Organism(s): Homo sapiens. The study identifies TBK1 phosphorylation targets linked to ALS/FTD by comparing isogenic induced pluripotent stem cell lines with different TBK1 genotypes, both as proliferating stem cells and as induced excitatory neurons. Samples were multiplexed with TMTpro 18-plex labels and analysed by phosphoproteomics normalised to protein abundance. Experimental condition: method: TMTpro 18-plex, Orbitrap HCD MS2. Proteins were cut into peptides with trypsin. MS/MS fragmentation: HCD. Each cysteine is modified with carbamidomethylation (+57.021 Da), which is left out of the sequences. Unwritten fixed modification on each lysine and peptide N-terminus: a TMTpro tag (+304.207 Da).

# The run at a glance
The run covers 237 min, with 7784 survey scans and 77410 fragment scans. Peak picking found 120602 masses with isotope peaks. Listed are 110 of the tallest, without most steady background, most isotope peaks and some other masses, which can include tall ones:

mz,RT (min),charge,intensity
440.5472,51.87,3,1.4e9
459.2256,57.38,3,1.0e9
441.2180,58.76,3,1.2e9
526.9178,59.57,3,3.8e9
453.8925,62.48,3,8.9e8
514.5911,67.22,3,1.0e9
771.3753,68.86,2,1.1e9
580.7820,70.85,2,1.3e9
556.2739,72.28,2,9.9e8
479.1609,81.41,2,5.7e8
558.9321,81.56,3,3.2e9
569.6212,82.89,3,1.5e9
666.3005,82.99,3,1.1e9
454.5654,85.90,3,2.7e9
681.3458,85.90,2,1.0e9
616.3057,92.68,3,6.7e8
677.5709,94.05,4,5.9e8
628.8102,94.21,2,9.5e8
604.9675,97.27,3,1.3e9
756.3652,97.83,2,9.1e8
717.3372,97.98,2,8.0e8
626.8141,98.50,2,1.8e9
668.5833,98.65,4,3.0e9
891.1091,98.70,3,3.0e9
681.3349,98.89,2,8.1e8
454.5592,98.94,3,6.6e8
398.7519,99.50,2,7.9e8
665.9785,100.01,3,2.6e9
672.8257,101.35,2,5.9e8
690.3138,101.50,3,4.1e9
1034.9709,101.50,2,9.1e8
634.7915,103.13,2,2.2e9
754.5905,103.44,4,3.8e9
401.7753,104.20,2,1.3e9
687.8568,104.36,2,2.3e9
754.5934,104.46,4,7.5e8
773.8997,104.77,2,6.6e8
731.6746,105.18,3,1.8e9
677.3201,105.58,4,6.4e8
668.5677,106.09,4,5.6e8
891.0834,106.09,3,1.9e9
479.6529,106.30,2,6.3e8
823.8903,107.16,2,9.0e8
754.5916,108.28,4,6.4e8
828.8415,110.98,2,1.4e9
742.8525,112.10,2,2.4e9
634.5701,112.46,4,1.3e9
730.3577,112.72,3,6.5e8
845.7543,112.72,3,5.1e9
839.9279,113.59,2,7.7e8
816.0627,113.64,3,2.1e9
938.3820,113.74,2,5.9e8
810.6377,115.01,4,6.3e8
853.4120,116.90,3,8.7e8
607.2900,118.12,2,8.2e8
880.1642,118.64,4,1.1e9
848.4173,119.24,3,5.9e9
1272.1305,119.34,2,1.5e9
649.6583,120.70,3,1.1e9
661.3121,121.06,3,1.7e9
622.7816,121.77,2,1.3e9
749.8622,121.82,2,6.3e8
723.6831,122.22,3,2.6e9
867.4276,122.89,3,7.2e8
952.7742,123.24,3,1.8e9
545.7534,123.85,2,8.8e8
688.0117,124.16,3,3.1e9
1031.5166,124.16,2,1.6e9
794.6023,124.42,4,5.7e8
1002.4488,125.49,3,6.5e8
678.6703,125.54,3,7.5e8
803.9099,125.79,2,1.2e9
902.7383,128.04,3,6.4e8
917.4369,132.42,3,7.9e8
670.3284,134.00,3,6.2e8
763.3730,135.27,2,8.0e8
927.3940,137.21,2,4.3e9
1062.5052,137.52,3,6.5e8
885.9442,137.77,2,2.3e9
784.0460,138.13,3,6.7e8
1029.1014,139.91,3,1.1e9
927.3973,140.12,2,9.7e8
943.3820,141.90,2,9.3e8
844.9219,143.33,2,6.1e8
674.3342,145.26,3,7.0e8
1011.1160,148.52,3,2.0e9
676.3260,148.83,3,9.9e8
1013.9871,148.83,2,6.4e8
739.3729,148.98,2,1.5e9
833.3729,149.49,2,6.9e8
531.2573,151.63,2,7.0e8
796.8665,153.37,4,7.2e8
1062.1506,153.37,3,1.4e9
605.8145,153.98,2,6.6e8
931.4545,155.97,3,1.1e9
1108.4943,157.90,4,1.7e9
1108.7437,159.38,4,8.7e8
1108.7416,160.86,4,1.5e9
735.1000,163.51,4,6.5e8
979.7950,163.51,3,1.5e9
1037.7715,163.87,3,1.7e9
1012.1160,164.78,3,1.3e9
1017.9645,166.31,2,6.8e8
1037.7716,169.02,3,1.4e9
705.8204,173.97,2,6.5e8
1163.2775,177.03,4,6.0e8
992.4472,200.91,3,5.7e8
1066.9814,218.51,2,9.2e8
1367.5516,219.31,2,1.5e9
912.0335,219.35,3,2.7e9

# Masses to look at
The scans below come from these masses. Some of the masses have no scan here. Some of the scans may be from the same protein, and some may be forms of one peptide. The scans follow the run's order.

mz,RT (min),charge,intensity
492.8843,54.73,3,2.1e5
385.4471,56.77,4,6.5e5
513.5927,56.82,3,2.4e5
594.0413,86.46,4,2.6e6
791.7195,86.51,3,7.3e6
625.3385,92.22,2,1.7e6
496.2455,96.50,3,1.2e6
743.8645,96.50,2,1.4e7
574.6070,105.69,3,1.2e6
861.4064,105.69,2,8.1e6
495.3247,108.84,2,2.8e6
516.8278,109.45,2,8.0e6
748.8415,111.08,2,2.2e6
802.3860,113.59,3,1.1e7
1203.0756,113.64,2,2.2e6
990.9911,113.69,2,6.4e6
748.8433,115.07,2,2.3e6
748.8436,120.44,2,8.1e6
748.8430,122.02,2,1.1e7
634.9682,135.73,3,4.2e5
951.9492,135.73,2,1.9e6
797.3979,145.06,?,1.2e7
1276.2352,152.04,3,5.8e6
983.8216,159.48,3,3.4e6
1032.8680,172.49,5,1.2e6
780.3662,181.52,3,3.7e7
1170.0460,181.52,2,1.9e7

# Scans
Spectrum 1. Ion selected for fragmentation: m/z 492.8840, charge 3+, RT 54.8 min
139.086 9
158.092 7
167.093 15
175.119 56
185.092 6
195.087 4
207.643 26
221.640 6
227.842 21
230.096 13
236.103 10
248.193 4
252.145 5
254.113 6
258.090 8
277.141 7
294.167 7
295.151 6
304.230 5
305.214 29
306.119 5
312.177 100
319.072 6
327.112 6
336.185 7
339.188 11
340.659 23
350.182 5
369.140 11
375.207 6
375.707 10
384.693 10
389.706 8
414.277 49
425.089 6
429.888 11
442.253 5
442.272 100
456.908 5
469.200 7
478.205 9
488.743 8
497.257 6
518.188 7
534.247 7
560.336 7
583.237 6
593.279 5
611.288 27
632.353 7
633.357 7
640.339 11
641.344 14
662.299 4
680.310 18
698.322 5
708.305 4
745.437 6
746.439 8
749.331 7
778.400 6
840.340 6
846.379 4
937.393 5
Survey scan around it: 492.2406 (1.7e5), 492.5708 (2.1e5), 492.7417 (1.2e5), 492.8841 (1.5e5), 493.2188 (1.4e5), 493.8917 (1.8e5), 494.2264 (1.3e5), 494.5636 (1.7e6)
Top candidate: HPCS(+79.97)PSDHR - very high
Assigned peaks: {"158.09": "y1-NH3", "175.12": "y1", "185.09": "internal PS", "221.64": "b1 2+", "230.10": "internal PC-CO", "258.09": "internal PC", "294.17": "y2-H2O", "295.15": "y2-NH3", "305.21": "whole tag", "312.18": "y2", "340.66": "y6-H3PO4 2+", "350.18": "b3 2+", "384.69": "b4-H3PO4 2+", "414.28": "a1", "425.09": "internal PCS(+79.97)", "442.27": "b1", "469.20": "y8-H3PO4 2+", "518.19": "y8 2+", "534.25": "b7-H3PO4 2+", "583.24": "b7 2+", "593.28": "y5-H2O", "611.29": "y5", "680.31": "y6-H3PO4", "840.34": "y7-H3PO4", "937.39": "y8-H3PO4"}

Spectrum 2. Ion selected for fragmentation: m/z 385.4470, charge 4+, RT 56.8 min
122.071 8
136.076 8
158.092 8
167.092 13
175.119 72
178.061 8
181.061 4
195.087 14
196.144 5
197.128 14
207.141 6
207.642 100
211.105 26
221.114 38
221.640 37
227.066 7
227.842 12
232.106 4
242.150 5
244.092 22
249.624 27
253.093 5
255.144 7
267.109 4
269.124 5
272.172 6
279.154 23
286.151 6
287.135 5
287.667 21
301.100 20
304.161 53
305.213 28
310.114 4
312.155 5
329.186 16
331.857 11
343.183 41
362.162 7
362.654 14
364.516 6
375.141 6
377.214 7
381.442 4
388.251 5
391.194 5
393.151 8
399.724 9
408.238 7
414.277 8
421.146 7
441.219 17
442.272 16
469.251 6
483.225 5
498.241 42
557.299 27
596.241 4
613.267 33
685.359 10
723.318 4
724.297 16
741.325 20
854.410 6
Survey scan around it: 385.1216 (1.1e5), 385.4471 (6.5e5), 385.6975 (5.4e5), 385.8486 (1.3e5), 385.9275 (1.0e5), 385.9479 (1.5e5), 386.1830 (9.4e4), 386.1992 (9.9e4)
Top candidate: HN(+0.98)QLQDGHER - very high
Assigned peaks: {"158.09": "y1-NH3", "167.09": "internal GH-CO", "175.12": "y1", "195.09": "internal GH", "221.11": "y3 2+", "221.64": "b1 2+", "242.15": "internal QL", "244.09": "internal N(+0.98)Q", "249.62": "y4 2+", "267.11": "internal HE", "279.15": "b2 2+", "286.15": "y2-H2O", "287.14": "y2-NH3", "304.16": "y2", "305.21": "whole tag", "310.11": "internal DGH", "343.18": "b3 2+", "362.16": "y6-H2O 2+", "362.65": "y6-NH3 2+", "399.72": "b4 2+", "414.28": "a1", "441.22": "y3", "442.27": "b1", "483.23": "y8-NH3 2+", "498.24": "y4", "557.30": "b2", "596.24": "y5-NH3", "613.27": "y5", "685.36": "b3", "723.32": "y6-H2O", "724.30": "y6-NH3", "741.33": "y6", "854.41": "y7"}

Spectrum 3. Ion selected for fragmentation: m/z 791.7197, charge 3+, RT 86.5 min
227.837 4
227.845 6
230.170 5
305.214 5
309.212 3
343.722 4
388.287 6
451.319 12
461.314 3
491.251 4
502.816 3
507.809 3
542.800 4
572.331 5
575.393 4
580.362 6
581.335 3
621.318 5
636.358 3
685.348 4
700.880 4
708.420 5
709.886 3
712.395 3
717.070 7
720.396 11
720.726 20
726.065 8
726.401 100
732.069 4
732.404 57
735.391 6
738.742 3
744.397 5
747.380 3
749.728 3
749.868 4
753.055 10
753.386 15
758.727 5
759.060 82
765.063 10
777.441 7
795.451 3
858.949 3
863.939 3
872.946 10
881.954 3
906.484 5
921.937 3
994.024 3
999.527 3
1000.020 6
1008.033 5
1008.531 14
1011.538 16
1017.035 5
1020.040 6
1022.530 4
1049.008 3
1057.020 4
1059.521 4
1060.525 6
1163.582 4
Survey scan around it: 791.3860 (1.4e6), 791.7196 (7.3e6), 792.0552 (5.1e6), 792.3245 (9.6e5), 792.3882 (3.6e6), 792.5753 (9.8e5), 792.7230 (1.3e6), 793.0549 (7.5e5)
Top candidate: RRS(+79.97)QSIEQES(+79.97)QEK - high; RRSQS(+79.97)IEQES(+79.97)QEK - very low
Assigned peaks for the first candidate: {"305.21": "whole tag", "309.21": "b2 2+", "343.72": "b3-H3PO4 2+", "451.32": "y1", "461.31": "b1", "491.25": "b5-H2O 2+", "507.81": "b6-H3PO4 2+", "572.33": "b7-H3PO4 2+", "580.36": "y2", "621.32": "b7 2+", "636.36": "b8-H3PO4 2+", "685.35": "b8 2+", "700.88": "b9-H3PO4 2+", "708.42": "y3", "749.87": "b9 2+", "759.06": "precursor-H3PO4 3+", "777.44": "y4-H3PO4", "906.48": "y5-H3PO4", "1163.58": "y7-H3PO4"}

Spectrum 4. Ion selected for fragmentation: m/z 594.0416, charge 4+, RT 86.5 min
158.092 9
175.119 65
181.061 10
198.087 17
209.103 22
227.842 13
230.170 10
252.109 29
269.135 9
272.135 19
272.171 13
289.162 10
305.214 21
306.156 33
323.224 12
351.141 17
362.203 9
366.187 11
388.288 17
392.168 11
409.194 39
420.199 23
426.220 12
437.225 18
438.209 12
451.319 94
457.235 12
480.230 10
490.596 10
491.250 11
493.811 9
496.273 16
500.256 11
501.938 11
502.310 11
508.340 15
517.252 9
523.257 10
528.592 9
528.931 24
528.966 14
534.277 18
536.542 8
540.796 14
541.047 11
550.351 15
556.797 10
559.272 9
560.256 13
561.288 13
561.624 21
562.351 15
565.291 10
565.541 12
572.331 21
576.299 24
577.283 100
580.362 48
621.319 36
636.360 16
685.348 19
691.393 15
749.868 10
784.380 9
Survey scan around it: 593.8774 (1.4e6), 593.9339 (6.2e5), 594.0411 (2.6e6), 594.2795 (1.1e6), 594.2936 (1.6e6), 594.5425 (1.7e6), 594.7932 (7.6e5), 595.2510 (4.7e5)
Same neutral mass as scan 3, in a different charge state and at about the same time. A modification may sit on another residue here, which would move the fragments between the two sites. Shared peaks include scan 3's b7 2+, b8 2+, b9 2+, y1 and y2.
Top candidate: RRSQS(+79.97)IEQES(+79.97)QEK - moderate; RRS(+79.97)QSIEQES(+79.97)QEK - very low
Assigned peaks for the first candidate: {"305.21": "whole tag", "438.21": "y4 2+", "451.32": "y1", "457.24": "b8 3+", "491.25": "b5-H2O 2+", "500.26": "b5 2+", "556.80": "b6 2+", "562.35": "y2-H2O", "572.33": "b7-H3PO4 2+", "580.36": "y2", "621.32": "b7 2+", "636.36": "b8-H3PO4 2+", "685.35": "b8 2+", "691.39": "y3-NH3", "749.87": "b9 2+", "784.38": "b10-H3PO4 2+"}

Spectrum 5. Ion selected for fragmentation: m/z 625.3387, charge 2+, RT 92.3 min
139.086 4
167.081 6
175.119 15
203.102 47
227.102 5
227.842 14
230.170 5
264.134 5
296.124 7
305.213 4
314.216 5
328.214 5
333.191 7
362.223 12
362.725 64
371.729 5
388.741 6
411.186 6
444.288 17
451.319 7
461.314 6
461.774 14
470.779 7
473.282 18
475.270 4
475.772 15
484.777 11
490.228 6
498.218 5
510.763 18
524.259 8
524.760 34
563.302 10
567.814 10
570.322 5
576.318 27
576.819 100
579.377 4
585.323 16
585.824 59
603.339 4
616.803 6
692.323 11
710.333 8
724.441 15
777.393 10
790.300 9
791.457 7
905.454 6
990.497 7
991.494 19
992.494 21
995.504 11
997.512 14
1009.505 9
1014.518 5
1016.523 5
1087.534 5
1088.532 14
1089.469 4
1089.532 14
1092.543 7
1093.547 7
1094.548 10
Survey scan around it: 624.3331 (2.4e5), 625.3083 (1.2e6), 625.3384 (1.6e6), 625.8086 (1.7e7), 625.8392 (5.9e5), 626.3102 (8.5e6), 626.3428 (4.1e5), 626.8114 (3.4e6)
Top candidate: EEVDQVAR - high
Assigned peaks: {"175.12": "y1", "305.21": "whole tag", "473.28": "y4", "563.30": "b2", "777.39": "b4", "905.45": "b5"}

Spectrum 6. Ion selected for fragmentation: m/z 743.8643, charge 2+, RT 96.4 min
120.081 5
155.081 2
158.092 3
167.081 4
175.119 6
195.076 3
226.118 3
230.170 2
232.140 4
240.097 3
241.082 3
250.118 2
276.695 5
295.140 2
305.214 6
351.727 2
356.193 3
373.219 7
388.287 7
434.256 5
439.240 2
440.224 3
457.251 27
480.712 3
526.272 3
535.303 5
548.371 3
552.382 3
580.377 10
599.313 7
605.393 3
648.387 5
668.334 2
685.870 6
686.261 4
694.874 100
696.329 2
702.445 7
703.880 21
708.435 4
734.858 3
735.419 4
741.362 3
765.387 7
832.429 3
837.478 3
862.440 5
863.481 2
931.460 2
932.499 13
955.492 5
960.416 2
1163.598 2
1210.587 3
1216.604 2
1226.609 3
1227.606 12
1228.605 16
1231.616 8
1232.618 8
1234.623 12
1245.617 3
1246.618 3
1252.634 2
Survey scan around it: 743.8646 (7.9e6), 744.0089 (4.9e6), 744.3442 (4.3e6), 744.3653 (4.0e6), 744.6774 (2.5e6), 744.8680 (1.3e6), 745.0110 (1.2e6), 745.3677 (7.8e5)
Top candidate: ETLSQS(+79.97)PQGR - very high
Assigned peaks: {"158.09": "y1-NH3", "175.12": "y1", "226.12": "internal PQ", "232.14": "y2", "305.21": "whole tag", "434.26": "b1", "439.24": "y4-H2O", "440.22": "y4-NH3", "457.25": "y4", "526.27": "y5-H3PO4", "535.30": "b2", "648.39": "b3", "694.87": "precursor-H3PO4 2+", "734.86": "precursor-H2O 2+", "735.42": "b4", "741.36": "y7-H3PO4", "863.48": "b5", "932.50": "b6-H3PO4", "955.49": "y9-H3PO4"}

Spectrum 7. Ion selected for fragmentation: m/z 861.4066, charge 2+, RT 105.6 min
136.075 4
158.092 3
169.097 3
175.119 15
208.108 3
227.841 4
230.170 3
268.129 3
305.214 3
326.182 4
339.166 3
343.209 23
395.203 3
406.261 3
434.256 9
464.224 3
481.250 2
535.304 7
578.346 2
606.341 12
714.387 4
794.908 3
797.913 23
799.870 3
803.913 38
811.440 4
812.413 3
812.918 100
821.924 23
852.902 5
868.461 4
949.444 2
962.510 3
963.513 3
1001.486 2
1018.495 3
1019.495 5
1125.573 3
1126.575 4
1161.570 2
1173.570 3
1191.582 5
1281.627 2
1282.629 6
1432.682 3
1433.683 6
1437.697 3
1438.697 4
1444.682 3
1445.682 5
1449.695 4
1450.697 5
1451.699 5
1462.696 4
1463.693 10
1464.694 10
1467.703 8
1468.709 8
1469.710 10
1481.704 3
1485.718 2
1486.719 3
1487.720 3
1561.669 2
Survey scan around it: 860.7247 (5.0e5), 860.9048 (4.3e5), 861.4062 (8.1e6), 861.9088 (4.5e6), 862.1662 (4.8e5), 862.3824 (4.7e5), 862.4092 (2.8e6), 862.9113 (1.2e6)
Top candidate: ETAPTSAYSS(+79.97)PAR - high; ETAPTSAYS(+79.97)SPAR - very low
Assigned peaks for the first candidate: {"136.08": "immonium Y", "158.09": "y1-NH3", "175.12": "y1", "305.21": "whole tag", "326.18": "y3-NH3", "343.21": "y3", "406.26": "a1", "434.26": "b1", "535.30": "b2", "578.35": "a3", "606.34": "b3", "812.41": "precursor-H3PO4 2+", "962.51": "b7", "963.51": "b7 isotope", "1018.50": "y10-H3PO4", "1125.57": "b8", "1126.58": "b8 isotope", "1281.63": "b10-H3PO4"}

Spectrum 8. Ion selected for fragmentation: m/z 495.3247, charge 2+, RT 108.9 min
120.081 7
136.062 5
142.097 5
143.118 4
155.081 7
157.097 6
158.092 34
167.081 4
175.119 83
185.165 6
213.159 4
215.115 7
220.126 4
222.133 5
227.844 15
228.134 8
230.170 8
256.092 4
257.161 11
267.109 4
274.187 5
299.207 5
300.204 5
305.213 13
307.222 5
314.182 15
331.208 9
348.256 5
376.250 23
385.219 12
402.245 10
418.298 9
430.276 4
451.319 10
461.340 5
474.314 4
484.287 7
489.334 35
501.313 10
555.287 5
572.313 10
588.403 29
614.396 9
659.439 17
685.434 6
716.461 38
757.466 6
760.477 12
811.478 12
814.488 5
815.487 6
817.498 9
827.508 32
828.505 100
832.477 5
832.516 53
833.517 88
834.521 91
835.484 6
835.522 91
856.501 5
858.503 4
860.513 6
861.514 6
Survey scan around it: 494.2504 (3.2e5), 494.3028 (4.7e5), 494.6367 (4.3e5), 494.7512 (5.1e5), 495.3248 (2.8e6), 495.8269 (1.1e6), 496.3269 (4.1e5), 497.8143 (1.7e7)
Top candidate: ALVAGVR - very high
Assigned peaks: {"158.09": "y1-NH3", "175.12": "y1", "228.13": "internal VAG", "257.16": "y2-NH3", "274.19": "y2", "305.21": "whole tag", "314.18": "y3-NH3", "331.21": "y3", "348.26": "a1", "376.25": "b1", "385.22": "y4-NH3", "402.25": "y4", "461.34": "a2", "484.29": "y5-NH3", "489.33": "b2", "501.31": "y5", "588.40": "b3", "614.40": "y6", "659.44": "b4", "716.46": "b5"}

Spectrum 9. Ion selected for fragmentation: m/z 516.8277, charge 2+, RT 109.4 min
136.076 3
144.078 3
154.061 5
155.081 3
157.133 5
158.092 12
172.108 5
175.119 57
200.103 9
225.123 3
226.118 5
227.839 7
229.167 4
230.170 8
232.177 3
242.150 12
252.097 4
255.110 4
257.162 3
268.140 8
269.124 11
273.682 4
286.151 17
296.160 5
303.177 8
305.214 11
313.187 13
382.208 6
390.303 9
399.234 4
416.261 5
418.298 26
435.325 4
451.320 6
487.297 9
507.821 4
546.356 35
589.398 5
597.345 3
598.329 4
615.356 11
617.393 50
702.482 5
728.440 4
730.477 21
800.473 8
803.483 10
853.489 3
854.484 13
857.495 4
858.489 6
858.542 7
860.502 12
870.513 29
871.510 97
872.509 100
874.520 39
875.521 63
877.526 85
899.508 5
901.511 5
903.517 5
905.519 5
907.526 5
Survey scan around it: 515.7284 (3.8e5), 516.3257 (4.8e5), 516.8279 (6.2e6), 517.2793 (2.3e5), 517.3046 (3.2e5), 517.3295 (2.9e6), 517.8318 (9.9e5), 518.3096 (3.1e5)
Top candidate: unassigned

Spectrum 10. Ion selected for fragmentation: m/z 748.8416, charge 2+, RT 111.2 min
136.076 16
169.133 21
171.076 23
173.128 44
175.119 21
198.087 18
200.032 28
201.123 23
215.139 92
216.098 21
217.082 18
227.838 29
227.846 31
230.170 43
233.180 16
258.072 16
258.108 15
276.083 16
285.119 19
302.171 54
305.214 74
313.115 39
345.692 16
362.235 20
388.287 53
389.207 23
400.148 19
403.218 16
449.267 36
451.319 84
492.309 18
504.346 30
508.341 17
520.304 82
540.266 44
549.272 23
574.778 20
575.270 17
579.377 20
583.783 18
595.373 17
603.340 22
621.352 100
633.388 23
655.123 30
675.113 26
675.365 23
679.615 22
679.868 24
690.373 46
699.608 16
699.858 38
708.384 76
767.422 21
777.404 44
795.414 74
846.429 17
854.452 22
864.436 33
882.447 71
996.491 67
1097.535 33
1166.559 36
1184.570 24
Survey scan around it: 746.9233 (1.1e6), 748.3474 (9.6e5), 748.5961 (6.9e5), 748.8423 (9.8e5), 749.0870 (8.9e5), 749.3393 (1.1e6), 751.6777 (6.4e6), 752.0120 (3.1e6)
Top candidate: GSATSSSNTSLT(+79.97) - moderate; GSATSSSNTS(+79.97)LT - very low
Assigned peaks for the first candidate: {"173.13": "internal SL-CO", "198.09": "internal NT-H2O", "200.03": "y1", "201.12": "internal SL", "215.14": "y2-H3PO4", "216.10": "internal NT", "302.17": "y3-H3PO4", "305.21": "whole tag", "313.12": "y2", "362.24": "b1", "400.15": "y3", "403.22": "y4-H3PO4", "449.27": "b2", "492.31": "a3", "520.30": "b3", "603.34": "b4-H2O", "621.35": "b4", "690.37": "b5-H2O", "699.86": "precursor-H3PO4 2+", "708.38": "b5", "767.42": "a6", "777.40": "b6-H2O", "795.41": "b6", "854.45": "a7", "864.44": "b7-H2O", "882.45": "b7", "996.49": "b8", "1097.54": "b9", "1166.56": "b10-H2O", "1184.57": "b10"}

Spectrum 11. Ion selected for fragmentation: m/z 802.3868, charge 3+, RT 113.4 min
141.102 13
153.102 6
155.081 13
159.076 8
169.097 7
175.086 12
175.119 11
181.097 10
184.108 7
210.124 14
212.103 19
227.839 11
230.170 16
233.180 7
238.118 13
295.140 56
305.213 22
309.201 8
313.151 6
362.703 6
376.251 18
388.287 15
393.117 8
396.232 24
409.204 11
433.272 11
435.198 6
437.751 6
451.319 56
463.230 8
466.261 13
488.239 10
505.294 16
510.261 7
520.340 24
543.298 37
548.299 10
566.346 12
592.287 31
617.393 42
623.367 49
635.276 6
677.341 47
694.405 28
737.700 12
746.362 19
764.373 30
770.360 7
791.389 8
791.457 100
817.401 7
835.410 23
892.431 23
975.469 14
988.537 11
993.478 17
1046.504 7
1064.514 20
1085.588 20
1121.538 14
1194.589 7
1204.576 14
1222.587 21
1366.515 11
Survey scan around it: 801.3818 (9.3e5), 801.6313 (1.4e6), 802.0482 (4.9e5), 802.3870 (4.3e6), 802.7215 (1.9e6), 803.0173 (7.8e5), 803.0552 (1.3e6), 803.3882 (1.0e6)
Top candidate: AEGDSAGTAGTPGGT(+79.97)PAGDK - very high
Assigned peaks: {"141.10": "internal PA-CO", "155.08": "internal PG", "159.08": "internal SA", "169.10": "internal PA", "212.10": "internal PGG", "305.21": "whole tag", "313.15": "internal GTPG", "376.25": "b1", "393.12": "internal PGGT(+79.97)", "396.23": "y5 2+", "437.75": "y6-H3PO4 2+", "451.32": "y1", "466.26": "y7-H3PO4 2+", "505.29": "b2", "543.30": "y9-H3PO4 2+", "566.35": "y2", "592.29": "y9 2+", "623.37": "y3", "677.34": "b4", "694.41": "y4", "746.36": "b5-H2O", "764.37": "b5", "791.46": "y5", "817.40": "b6-H2O", "835.41": "b6", "892.43": "b7", "975.47": "b8-H2O", "988.54": "y8-H3PO4", "993.48": "b8", "1046.50": "b9-H2O", "1064.51": "b9", "1085.59": "y9-H3PO4", "1121.54": "b10", "1194.59": "a11", "1204.58": "b11-H2O", "1222.59": "b11"}

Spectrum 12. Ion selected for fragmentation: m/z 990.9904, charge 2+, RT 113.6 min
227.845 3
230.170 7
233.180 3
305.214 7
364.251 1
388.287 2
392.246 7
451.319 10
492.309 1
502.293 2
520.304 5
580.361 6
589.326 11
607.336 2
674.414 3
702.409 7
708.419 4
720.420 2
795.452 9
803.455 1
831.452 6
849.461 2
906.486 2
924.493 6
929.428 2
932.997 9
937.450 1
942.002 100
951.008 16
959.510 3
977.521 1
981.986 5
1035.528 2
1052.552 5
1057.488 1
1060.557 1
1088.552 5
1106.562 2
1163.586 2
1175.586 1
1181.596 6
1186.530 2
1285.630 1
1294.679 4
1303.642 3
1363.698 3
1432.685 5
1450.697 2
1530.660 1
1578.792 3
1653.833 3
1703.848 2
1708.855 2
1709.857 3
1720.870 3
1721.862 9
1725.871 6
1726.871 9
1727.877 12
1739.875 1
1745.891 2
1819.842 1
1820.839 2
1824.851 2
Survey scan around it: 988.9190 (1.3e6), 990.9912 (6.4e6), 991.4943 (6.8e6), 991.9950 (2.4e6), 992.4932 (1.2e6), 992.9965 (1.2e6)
Relative to scan 3, this peptide measures about 392.17 Da lighter. Recurring here: scan 3's y1, y2 and y3.
Top candidate: SQS(+79.97)IEQESQEK - very high
Assigned peaks: {"305.21": "whole tag", "364.25": "a1", "392.25": "b1", "451.32": "y1", "492.31": "a2", "502.29": "b2-H2O", "520.30": "b2", "580.36": "y2", "589.33": "b3-H3PO4", "702.41": "b4-H3PO4", "708.42": "y3", "795.45": "y4", "831.45": "b5-H3PO4", "906.49": "y5-H2O", "924.49": "y5", "929.43": "b5", "942.00": "precursor-H3PO4 2+", "959.51": "b6-H3PO4", "981.99": "precursor-H2O 2+", "1035.53": "y6-NH3", "1052.55": "y6", "1057.49": "b6", "1088.55": "b7-H3PO4", "1163.59": "y7-H2O", "1175.59": "b8-H3PO4", "1181.60": "y7", "1186.53": "b7", "1294.68": "y8", "1303.64": "b9-H3PO4", "1363.70": "y9-H3PO4", "1432.69": "b10-H3PO4", "1530.66": "b10"}

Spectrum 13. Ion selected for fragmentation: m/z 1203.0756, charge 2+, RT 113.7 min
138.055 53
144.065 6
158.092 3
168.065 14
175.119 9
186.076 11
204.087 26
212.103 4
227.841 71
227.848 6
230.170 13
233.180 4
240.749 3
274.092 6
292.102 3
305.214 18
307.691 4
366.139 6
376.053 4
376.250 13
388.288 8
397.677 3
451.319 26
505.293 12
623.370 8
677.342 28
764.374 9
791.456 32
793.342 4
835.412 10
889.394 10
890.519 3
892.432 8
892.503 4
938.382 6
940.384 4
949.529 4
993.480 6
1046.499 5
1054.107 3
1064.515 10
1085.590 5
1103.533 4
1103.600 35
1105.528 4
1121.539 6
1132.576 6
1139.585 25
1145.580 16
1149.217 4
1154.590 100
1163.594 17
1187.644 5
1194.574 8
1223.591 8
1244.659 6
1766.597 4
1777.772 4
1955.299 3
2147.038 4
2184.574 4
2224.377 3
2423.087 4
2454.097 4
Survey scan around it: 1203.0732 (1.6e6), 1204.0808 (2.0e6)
The same neutral mass as scan 11, at another charge and at about the same time. A modification may sit on another residue here, which would move the fragments between the two sites. Shared peaks include that scan's b6, b7, b8, b9, b10, y1, y3 and y5.
Top candidate: AEGDSAGTAGT(+79.97)PGGTPAGDK - very high
Assigned peaks: {"212.10": "internal PGG", "305.21": "whole tag", "376.25": "b1", "451.32": "y1", "505.29": "b2", "623.37": "y3", "677.34": "b4", "764.37": "b5", "791.46": "y5", "835.41": "b6", "892.43": "b7", "892.50": "y6", "949.53": "y7", "993.48": "b8", "1046.50": "b9-H2O", "1064.52": "b9", "1085.59": "y9-H2O", "1103.53": "b10-H2O", "1103.60": "y9", "1121.54": "b10"}

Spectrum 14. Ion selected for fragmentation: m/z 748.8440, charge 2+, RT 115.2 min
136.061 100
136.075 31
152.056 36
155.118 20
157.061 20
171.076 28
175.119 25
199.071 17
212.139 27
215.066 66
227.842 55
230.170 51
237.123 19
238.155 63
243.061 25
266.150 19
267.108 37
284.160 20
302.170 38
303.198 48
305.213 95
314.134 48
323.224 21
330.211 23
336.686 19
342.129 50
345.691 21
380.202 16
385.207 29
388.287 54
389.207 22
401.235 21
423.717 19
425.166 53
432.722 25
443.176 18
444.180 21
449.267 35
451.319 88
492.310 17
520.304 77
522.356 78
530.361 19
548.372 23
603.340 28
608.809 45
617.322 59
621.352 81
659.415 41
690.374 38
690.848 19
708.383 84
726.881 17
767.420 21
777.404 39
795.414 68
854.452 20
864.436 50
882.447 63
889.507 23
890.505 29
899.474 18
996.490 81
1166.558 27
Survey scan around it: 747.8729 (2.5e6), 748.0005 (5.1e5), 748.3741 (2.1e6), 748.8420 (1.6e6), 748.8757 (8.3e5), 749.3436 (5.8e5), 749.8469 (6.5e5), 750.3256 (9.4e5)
Top candidate: GSATSSSNTS(+79.97)LT - high; GSATSSSNT(+79.97)SLT - very low
Assigned peaks for the first candidate: {"302.17": "y3-H3PO4", "305.21": "whole tag", "449.27": "b2", "492.31": "a3", "520.30": "b3", "603.34": "b4-H2O", "621.35": "b4", "690.37": "b5-H2O", "708.38": "b5", "767.42": "a6", "777.40": "b6-H2O", "795.41": "b6", "854.45": "a7", "864.44": "b7-H2O", "882.45": "b7", "996.49": "b8", "1166.56": "b10-H3PO4"}

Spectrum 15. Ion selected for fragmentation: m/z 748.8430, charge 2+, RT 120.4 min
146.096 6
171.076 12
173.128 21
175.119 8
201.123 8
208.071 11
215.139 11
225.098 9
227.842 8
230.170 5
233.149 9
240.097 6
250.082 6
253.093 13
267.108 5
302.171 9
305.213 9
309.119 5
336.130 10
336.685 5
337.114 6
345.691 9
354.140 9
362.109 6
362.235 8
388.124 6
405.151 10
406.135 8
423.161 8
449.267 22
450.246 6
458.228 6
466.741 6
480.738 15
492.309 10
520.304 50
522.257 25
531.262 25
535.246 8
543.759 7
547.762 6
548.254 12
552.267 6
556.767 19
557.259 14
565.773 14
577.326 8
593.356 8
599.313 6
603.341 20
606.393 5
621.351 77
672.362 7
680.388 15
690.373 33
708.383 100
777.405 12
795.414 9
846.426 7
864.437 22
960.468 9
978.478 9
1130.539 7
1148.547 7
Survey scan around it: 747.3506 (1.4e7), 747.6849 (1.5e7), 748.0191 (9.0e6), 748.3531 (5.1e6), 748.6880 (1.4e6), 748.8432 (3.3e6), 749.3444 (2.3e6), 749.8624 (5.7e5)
Top candidate: GSATSSS(+79.97)NTSLT - low; GSATSSSNTS(+79.97)LT - low; GSATSSSNT(+79.97)SLT - very low
Assigned peaks for the first candidate: {"173.13": "internal SL-CO", "201.12": "internal SL", "215.14": "y2-H2O", "233.15": "y2", "302.17": "y3-H2O", "305.21": "whole tag", "362.24": "b1", "449.27": "b2", "492.31": "a3", "520.30": "b3", "593.36": "a4", "603.34": "b4-H2O", "621.35": "b4", "680.39": "a5", "690.37": "b5-H2O", "708.38": "b5", "777.41": "b6-H2O", "795.41": "b6", "864.44": "b7-H3PO4", "978.48": "b8-H3PO4"}

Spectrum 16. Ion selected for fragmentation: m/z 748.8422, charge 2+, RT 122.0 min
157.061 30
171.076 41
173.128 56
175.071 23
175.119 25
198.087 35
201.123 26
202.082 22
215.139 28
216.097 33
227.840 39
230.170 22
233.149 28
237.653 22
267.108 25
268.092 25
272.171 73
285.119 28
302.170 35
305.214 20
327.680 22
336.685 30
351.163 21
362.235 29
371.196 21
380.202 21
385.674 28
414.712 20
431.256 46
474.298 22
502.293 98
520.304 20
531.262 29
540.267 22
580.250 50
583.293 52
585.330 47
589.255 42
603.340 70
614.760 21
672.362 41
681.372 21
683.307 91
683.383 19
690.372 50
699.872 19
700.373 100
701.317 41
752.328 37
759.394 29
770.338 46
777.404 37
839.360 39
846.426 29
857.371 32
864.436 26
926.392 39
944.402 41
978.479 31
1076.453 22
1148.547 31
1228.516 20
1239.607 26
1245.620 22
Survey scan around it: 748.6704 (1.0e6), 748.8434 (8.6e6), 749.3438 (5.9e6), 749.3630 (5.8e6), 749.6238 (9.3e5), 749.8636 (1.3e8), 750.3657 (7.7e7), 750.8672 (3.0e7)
Top candidate: GS(+79.97)ATSSSNTSLT - very high
Assigned peaks: {"215.14": "y2-H2O", "233.15": "y2", "302.17": "y3-H2O", "305.21": "whole tag", "362.24": "b1", "431.26": "b2-H3PO4", "502.29": "b3-H3PO4", "603.34": "b4-H3PO4", "683.31": "b4-H2O", "690.37": "b5-H3PO4", "701.32": "b4", "770.34": "b5-H2O", "777.40": "b6-H3PO4", "857.37": "b6-H2O", "864.44": "b7-H3PO4", "944.40": "b7-H2O", "978.48": "b8-H3PO4", "1076.45": "b8"}

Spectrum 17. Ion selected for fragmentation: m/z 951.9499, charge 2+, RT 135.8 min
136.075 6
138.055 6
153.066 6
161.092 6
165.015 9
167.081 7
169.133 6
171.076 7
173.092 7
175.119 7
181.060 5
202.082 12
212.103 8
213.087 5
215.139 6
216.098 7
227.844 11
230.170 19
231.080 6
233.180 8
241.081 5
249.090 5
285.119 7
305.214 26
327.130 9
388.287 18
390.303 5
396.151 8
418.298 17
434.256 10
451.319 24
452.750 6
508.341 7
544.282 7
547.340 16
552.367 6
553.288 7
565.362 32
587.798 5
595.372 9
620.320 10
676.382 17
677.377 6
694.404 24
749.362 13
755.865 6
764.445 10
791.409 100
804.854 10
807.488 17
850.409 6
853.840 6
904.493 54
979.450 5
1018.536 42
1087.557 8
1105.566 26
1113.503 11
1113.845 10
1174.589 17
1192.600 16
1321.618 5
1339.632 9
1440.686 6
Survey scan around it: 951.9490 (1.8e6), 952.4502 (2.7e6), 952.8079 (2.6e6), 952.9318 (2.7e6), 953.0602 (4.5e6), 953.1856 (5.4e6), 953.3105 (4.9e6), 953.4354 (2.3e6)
Top candidate: LEEDINSSM(+15.99)TNSTAA - very high
Assigned peaks: {"161.09": "y2", "173.09": "internal TA", "202.08": "internal NS", "216.10": "internal TN", "231.08": "internal M(+15.99)T-H2O", "249.09": "internal M(+15.99)T", "305.21": "whole tag", "390.30": "a1", "418.30": "b1", "547.34": "b2", "676.38": "b3", "791.41": "b4", "904.49": "b5", "1018.54": "b6", "1087.56": "b7-H2O", "1105.57": "b7", "1174.59": "b8-H2O", "1192.60": "b8", "1321.62": "b9-H2O", "1339.63": "b9", "1440.69": "b10"}

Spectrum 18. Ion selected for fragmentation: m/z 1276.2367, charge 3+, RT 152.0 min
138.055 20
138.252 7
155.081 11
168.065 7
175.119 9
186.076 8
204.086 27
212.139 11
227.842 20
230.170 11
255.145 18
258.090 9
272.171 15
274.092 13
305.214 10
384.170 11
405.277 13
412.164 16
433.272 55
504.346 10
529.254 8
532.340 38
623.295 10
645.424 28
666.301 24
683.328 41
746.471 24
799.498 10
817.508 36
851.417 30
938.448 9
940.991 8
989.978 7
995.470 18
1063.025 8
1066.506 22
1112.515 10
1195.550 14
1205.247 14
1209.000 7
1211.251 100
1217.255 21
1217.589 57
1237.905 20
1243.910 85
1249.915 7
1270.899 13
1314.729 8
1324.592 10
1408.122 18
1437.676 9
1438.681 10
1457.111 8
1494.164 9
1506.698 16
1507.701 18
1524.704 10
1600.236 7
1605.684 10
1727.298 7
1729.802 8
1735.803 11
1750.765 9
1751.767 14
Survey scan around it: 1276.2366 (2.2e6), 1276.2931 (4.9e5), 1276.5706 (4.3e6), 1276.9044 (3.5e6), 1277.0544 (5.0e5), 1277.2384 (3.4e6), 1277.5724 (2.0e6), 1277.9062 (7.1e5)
Top candidate: QVLTAPGSAGQPRS(+79.97)EDEDS(+79.97)LEEAGSPAPGPCPR - low; QVLTAPGS(+79.97)AGQPRSEDEDS(+79.97)LEEAGSPAPGPCPR - very low
Assigned peaks for the first candidate: {"155.08": "internal PG", "175.12": "y1", "255.15": "y2-NH3", "258.09": "internal PC", "272.17": "y2", "305.21": "whole tag", "405.28": "a1", "412.16": "internal PGPC", "433.27": "b1", "504.35": "a2", "529.25": "y4", "532.34": "b2", "645.42": "b3", "666.30": "y6-NH3", "683.33": "y6", "746.47": "b4", "799.50": "b5-H2O", "817.51": "b5", "851.42": "y8", "938.45": "y9", "940.99": "b16-H3PO4 2+", "989.98": "b16 2+", "995.47": "y10", "1063.03": "b18-H3PO4 2+", "1066.51": "y11", "1195.55": "y12", "1314.73": "b11", "1324.59": "y13", "1437.68": "y14", "1438.68": "y14 isotope", "1506.70": "y15-H3PO4", "1507.70": "y15-H3PO4 isotope", "1750.77": "y17-H3PO4", "1751.77": "y17-H3PO4 isotope"}

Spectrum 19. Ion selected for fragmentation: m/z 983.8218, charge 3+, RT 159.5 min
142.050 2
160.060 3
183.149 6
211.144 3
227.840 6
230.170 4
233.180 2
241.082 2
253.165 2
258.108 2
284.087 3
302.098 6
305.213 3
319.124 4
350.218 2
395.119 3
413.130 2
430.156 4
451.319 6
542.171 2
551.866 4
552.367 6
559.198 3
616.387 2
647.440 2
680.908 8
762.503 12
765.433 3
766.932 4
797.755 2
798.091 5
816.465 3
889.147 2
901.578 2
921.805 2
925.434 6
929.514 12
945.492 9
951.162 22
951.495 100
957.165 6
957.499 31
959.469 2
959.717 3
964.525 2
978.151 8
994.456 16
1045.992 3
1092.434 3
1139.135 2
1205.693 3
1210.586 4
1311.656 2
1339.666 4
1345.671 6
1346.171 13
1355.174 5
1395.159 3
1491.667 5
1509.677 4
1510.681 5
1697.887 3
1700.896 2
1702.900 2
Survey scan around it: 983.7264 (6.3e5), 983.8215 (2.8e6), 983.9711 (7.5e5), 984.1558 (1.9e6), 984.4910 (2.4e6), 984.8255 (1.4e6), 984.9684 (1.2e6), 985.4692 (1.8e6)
Top candidate: unassigned

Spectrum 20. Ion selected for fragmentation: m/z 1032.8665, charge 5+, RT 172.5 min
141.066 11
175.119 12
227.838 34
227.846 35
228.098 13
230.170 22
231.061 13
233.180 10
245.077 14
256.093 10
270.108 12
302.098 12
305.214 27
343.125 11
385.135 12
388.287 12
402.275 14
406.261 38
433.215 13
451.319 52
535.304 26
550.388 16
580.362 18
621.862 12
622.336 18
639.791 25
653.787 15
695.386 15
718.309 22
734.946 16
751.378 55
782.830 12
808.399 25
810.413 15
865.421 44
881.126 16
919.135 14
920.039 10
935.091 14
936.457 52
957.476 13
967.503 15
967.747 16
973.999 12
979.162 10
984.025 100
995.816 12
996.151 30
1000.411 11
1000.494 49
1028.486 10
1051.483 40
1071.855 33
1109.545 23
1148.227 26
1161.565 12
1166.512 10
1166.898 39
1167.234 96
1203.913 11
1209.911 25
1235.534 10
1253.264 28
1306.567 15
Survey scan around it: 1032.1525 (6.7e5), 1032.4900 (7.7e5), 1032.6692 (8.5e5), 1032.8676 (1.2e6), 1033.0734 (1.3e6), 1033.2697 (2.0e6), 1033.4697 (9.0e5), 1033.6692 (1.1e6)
Top candidate: M(+15.99)ES(+79.97)EGGAEDSAEEGDPLDDDVNEDQGDDQLELIKDDEK - low; M(+15.99)ESEGGAEDS(+79.97)AEEGDPLDDDVNEDQGDDQLELIKDDEK - very low
Assigned peaks for the first candidate: {"305.21": "whole tag", "451.32": "y1", "580.36": "y2", "621.86": "y5 2+", "695.39": "y3", "734.95": "y7 2+", "810.41": "y4", "920.04": "y10 2+"}

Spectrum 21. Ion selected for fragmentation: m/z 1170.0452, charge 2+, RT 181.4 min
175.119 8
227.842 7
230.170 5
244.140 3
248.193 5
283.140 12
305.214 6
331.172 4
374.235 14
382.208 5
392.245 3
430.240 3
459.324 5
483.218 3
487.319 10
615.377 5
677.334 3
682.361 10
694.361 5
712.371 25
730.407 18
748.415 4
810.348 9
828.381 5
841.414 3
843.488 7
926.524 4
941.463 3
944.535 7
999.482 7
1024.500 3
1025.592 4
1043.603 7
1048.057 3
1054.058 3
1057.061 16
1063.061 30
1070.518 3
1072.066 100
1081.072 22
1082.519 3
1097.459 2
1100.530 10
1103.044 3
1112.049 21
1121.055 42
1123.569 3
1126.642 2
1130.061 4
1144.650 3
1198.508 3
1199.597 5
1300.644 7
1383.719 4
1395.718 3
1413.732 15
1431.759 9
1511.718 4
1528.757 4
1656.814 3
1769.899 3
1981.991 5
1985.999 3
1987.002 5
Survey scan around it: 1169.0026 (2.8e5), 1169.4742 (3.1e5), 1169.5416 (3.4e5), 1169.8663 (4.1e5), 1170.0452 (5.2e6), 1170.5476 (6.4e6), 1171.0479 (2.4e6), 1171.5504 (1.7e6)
Top candidate: S(+79.97)IQDLTVTGTEPGQVS(+79.97)SR - moderate; S(+79.97)IQDLTVTGTEPGQVSS(+79.97)R - very low
Assigned peaks for the first candidate: {"175.12": "y1", "244.14": "y2-H2O", "283.14": "internal PGQ", "305.21": "whole tag", "331.17": "y3-H3PO4", "382.21": "internal PGQV", "430.24": "y4-H3PO4", "487.32": "b2-H3PO4", "615.38": "b3-H3PO4", "712.37": "y7-H3PO4", "730.41": "b4-H3PO4", "810.35": "y7", "828.38": "b4", "841.41": "y8-H3PO4", "843.49": "b5-H3PO4", "941.46": "b5", "944.54": "b6-H3PO4", "999.48": "y10-H3PO4", "1024.50": "b6-H2O", "1043.60": "b7-H3PO4", "1097.46": "y10", "1100.53": "y11-H3PO4", "1121.06": "precursor-H3PO4 2+", "1123.57": "b7-H2O", "1144.65": "b8-H3PO4", "1198.51": "y11", "1199.60": "y12-H3PO4", "1300.64": "y13-H3PO4", "1413.73": "y14-H3PO4", "1431.76": "b11-H3PO4", "1511.72": "y14", "1528.76": "y15-H3PO4", "1656.81": "y16-H3PO4", "1769.90": "y17-H3PO4"}

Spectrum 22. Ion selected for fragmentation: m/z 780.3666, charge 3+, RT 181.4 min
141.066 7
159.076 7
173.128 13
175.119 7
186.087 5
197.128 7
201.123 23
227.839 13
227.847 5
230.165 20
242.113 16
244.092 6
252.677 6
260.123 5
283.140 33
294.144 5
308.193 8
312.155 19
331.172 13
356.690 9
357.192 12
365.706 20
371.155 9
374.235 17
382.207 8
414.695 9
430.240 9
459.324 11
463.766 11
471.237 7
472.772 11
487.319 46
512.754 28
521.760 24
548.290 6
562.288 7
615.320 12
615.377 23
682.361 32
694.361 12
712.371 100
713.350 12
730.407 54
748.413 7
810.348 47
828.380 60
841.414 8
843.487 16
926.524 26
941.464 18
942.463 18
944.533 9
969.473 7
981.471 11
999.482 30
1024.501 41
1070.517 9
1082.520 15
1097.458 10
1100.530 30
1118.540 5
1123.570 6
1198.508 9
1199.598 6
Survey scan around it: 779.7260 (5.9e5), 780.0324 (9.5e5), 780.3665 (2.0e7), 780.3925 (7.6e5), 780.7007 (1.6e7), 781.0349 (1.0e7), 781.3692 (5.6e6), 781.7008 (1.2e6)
Top candidate: S(+79.97)IQDLTVTGTEPGQVS(+79.97)SR - high
Assigned peaks: {"141.07": "internal TG-H2O", "159.08": "internal TG", "173.13": "internal TV-CO", "175.12": "y1", "186.09": "internal GQ", "201.12": "internal TV", "242.11": "internal TGT-H2O", "244.09": "internal QD", "260.12": "internal TGT", "283.14": "internal PGQ", "331.17": "y3-H3PO4", "356.69": "y7-H3PO4 2+", "382.21": "internal PGQV", "430.24": "y4-H3PO4", "487.32": "b2-H3PO4", "615.32": "y6-H3PO4", "615.38": "b3-H3PO4", "712.37": "y7-H3PO4", "713.35": "b3", "730.41": "b4-H3PO4", "810.35": "y7", "828.38": "b4", "841.41": "y8-H3PO4", "843.49": "b5-H3PO4", "941.46": "b5", "942.46": "y9-H3PO4", "944.53": "b6-H3PO4", "999.48": "y10-H3PO4", "1024.50": "b6-H2O", "1097.46": "y10", "1100.53": "y11-H3PO4", "1123.57": "b7-H2O", "1198.51": "y11", "1199.60": "y12-H3PO4"}

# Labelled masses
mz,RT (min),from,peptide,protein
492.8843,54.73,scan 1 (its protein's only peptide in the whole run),HPCS(+79.97)PSDHR,SRSF12 (rests on one peptide)
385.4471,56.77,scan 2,HN(+0.98)QLQDGHER,SMARCD2
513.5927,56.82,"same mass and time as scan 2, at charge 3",HN(+0.98)QLQDGHER,SMARCD2
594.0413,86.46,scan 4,RRSQS(+79.97)IEQES(+79.97)QEK (site uncertain),PRPF38B
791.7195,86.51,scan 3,RRS(+79.97)QSIEQES(+79.97)QEK (site uncertain),PRPF38B
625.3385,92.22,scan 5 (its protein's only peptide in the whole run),EEVDQVAR,SCO1 (rests on one peptide)
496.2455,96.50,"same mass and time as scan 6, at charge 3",ETLSQS(+79.97)PQGR,PCBP1
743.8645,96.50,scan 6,ETLSQS(+79.97)PQGR,PCBP1
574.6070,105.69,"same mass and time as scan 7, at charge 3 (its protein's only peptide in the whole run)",ETAPTSAYSS(+79.97)PAR (site uncertain),HSPA12A (rests on one peptide)
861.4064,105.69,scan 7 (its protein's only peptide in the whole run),ETAPTSAYSS(+79.97)PAR (site uncertain),HSPA12A (rests on one peptide)
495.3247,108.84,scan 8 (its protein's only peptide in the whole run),ALVAGVR,MVK (rests on one peptide)
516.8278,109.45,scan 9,no label,-
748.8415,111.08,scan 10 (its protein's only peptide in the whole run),GSATSSSNTSLT(+79.97) (site uncertain),FSD1 (rests on one peptide)
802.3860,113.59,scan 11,AEGDSAGTAGTPGGT(+79.97)PAGDK,SMARCD2
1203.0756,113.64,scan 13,AEGDSAGTAGT(+79.97)PGGTPAGDK,SMARCD2
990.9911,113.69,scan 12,SQS(+79.97)IEQESQEK,PRPF38B
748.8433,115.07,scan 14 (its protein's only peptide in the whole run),GSATSSSNTS(+79.97)LT (site uncertain),FSD1 (rests on one peptide)
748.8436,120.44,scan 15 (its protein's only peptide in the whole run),GSATSSS(+79.97)NTSLT (site uncertain),FSD1 (rests on one peptide)
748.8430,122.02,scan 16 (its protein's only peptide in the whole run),GS(+79.97)ATSSSNTSLT,FSD1 (rests on one peptide)
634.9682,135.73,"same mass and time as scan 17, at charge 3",LEEDINSSM(+15.99)TNSTAA,PCBP1
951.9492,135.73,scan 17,LEEDINSSM(+15.99)TNSTAA,PCBP1
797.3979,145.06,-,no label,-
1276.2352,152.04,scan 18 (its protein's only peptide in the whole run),QVLTAPGSAGQPRS(+79.97)EDEDS(+79.97)LEEAGSPAPGPCPR (site uncertain),KLHDC4 (rests on one peptide)
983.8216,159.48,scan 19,no label,-
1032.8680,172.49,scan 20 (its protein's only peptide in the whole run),M(+15.99)ES(+79.97)EGGAEDSAEEGDPLDDDVNEDQGDDQLELIKDDEK (only a guess),"HNRNPCL1, if the peptide is right (rests on one peptide)"
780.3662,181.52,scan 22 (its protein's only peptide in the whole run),S(+79.97)IQDLTVTGTEPGQVS(+79.97)SR,MAP3K7 (rests on one peptide)
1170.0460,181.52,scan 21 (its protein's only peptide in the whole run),S(+79.97)IQDLTVTGTEPGQVS(+79.97)SR (site uncertain),MAP3K7 (rests on one peptide)

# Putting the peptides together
- Scans 2, 11 and 13: 2 peptides of SWI/SNF-related matrix-associated actin-dependent regulator of chromatin subfamily D member 2 (SMARCD2, Q92925). These scans cover residues 207-226 and 341-350 of its 531 residues.
- Scans 3, 4 and 12: 2 peptides of Pre-mRNA-splicing factor 38B (PRPF38B, Q5VTL8). These scans cover residues 525-537 of its 546 residues.
- Scans 6 and 17: 2 peptides of Poly(rC)-binding protein 1 (PCBP1, Q15365). These scans cover residues 79-93 and 168-177 of its 356 residues.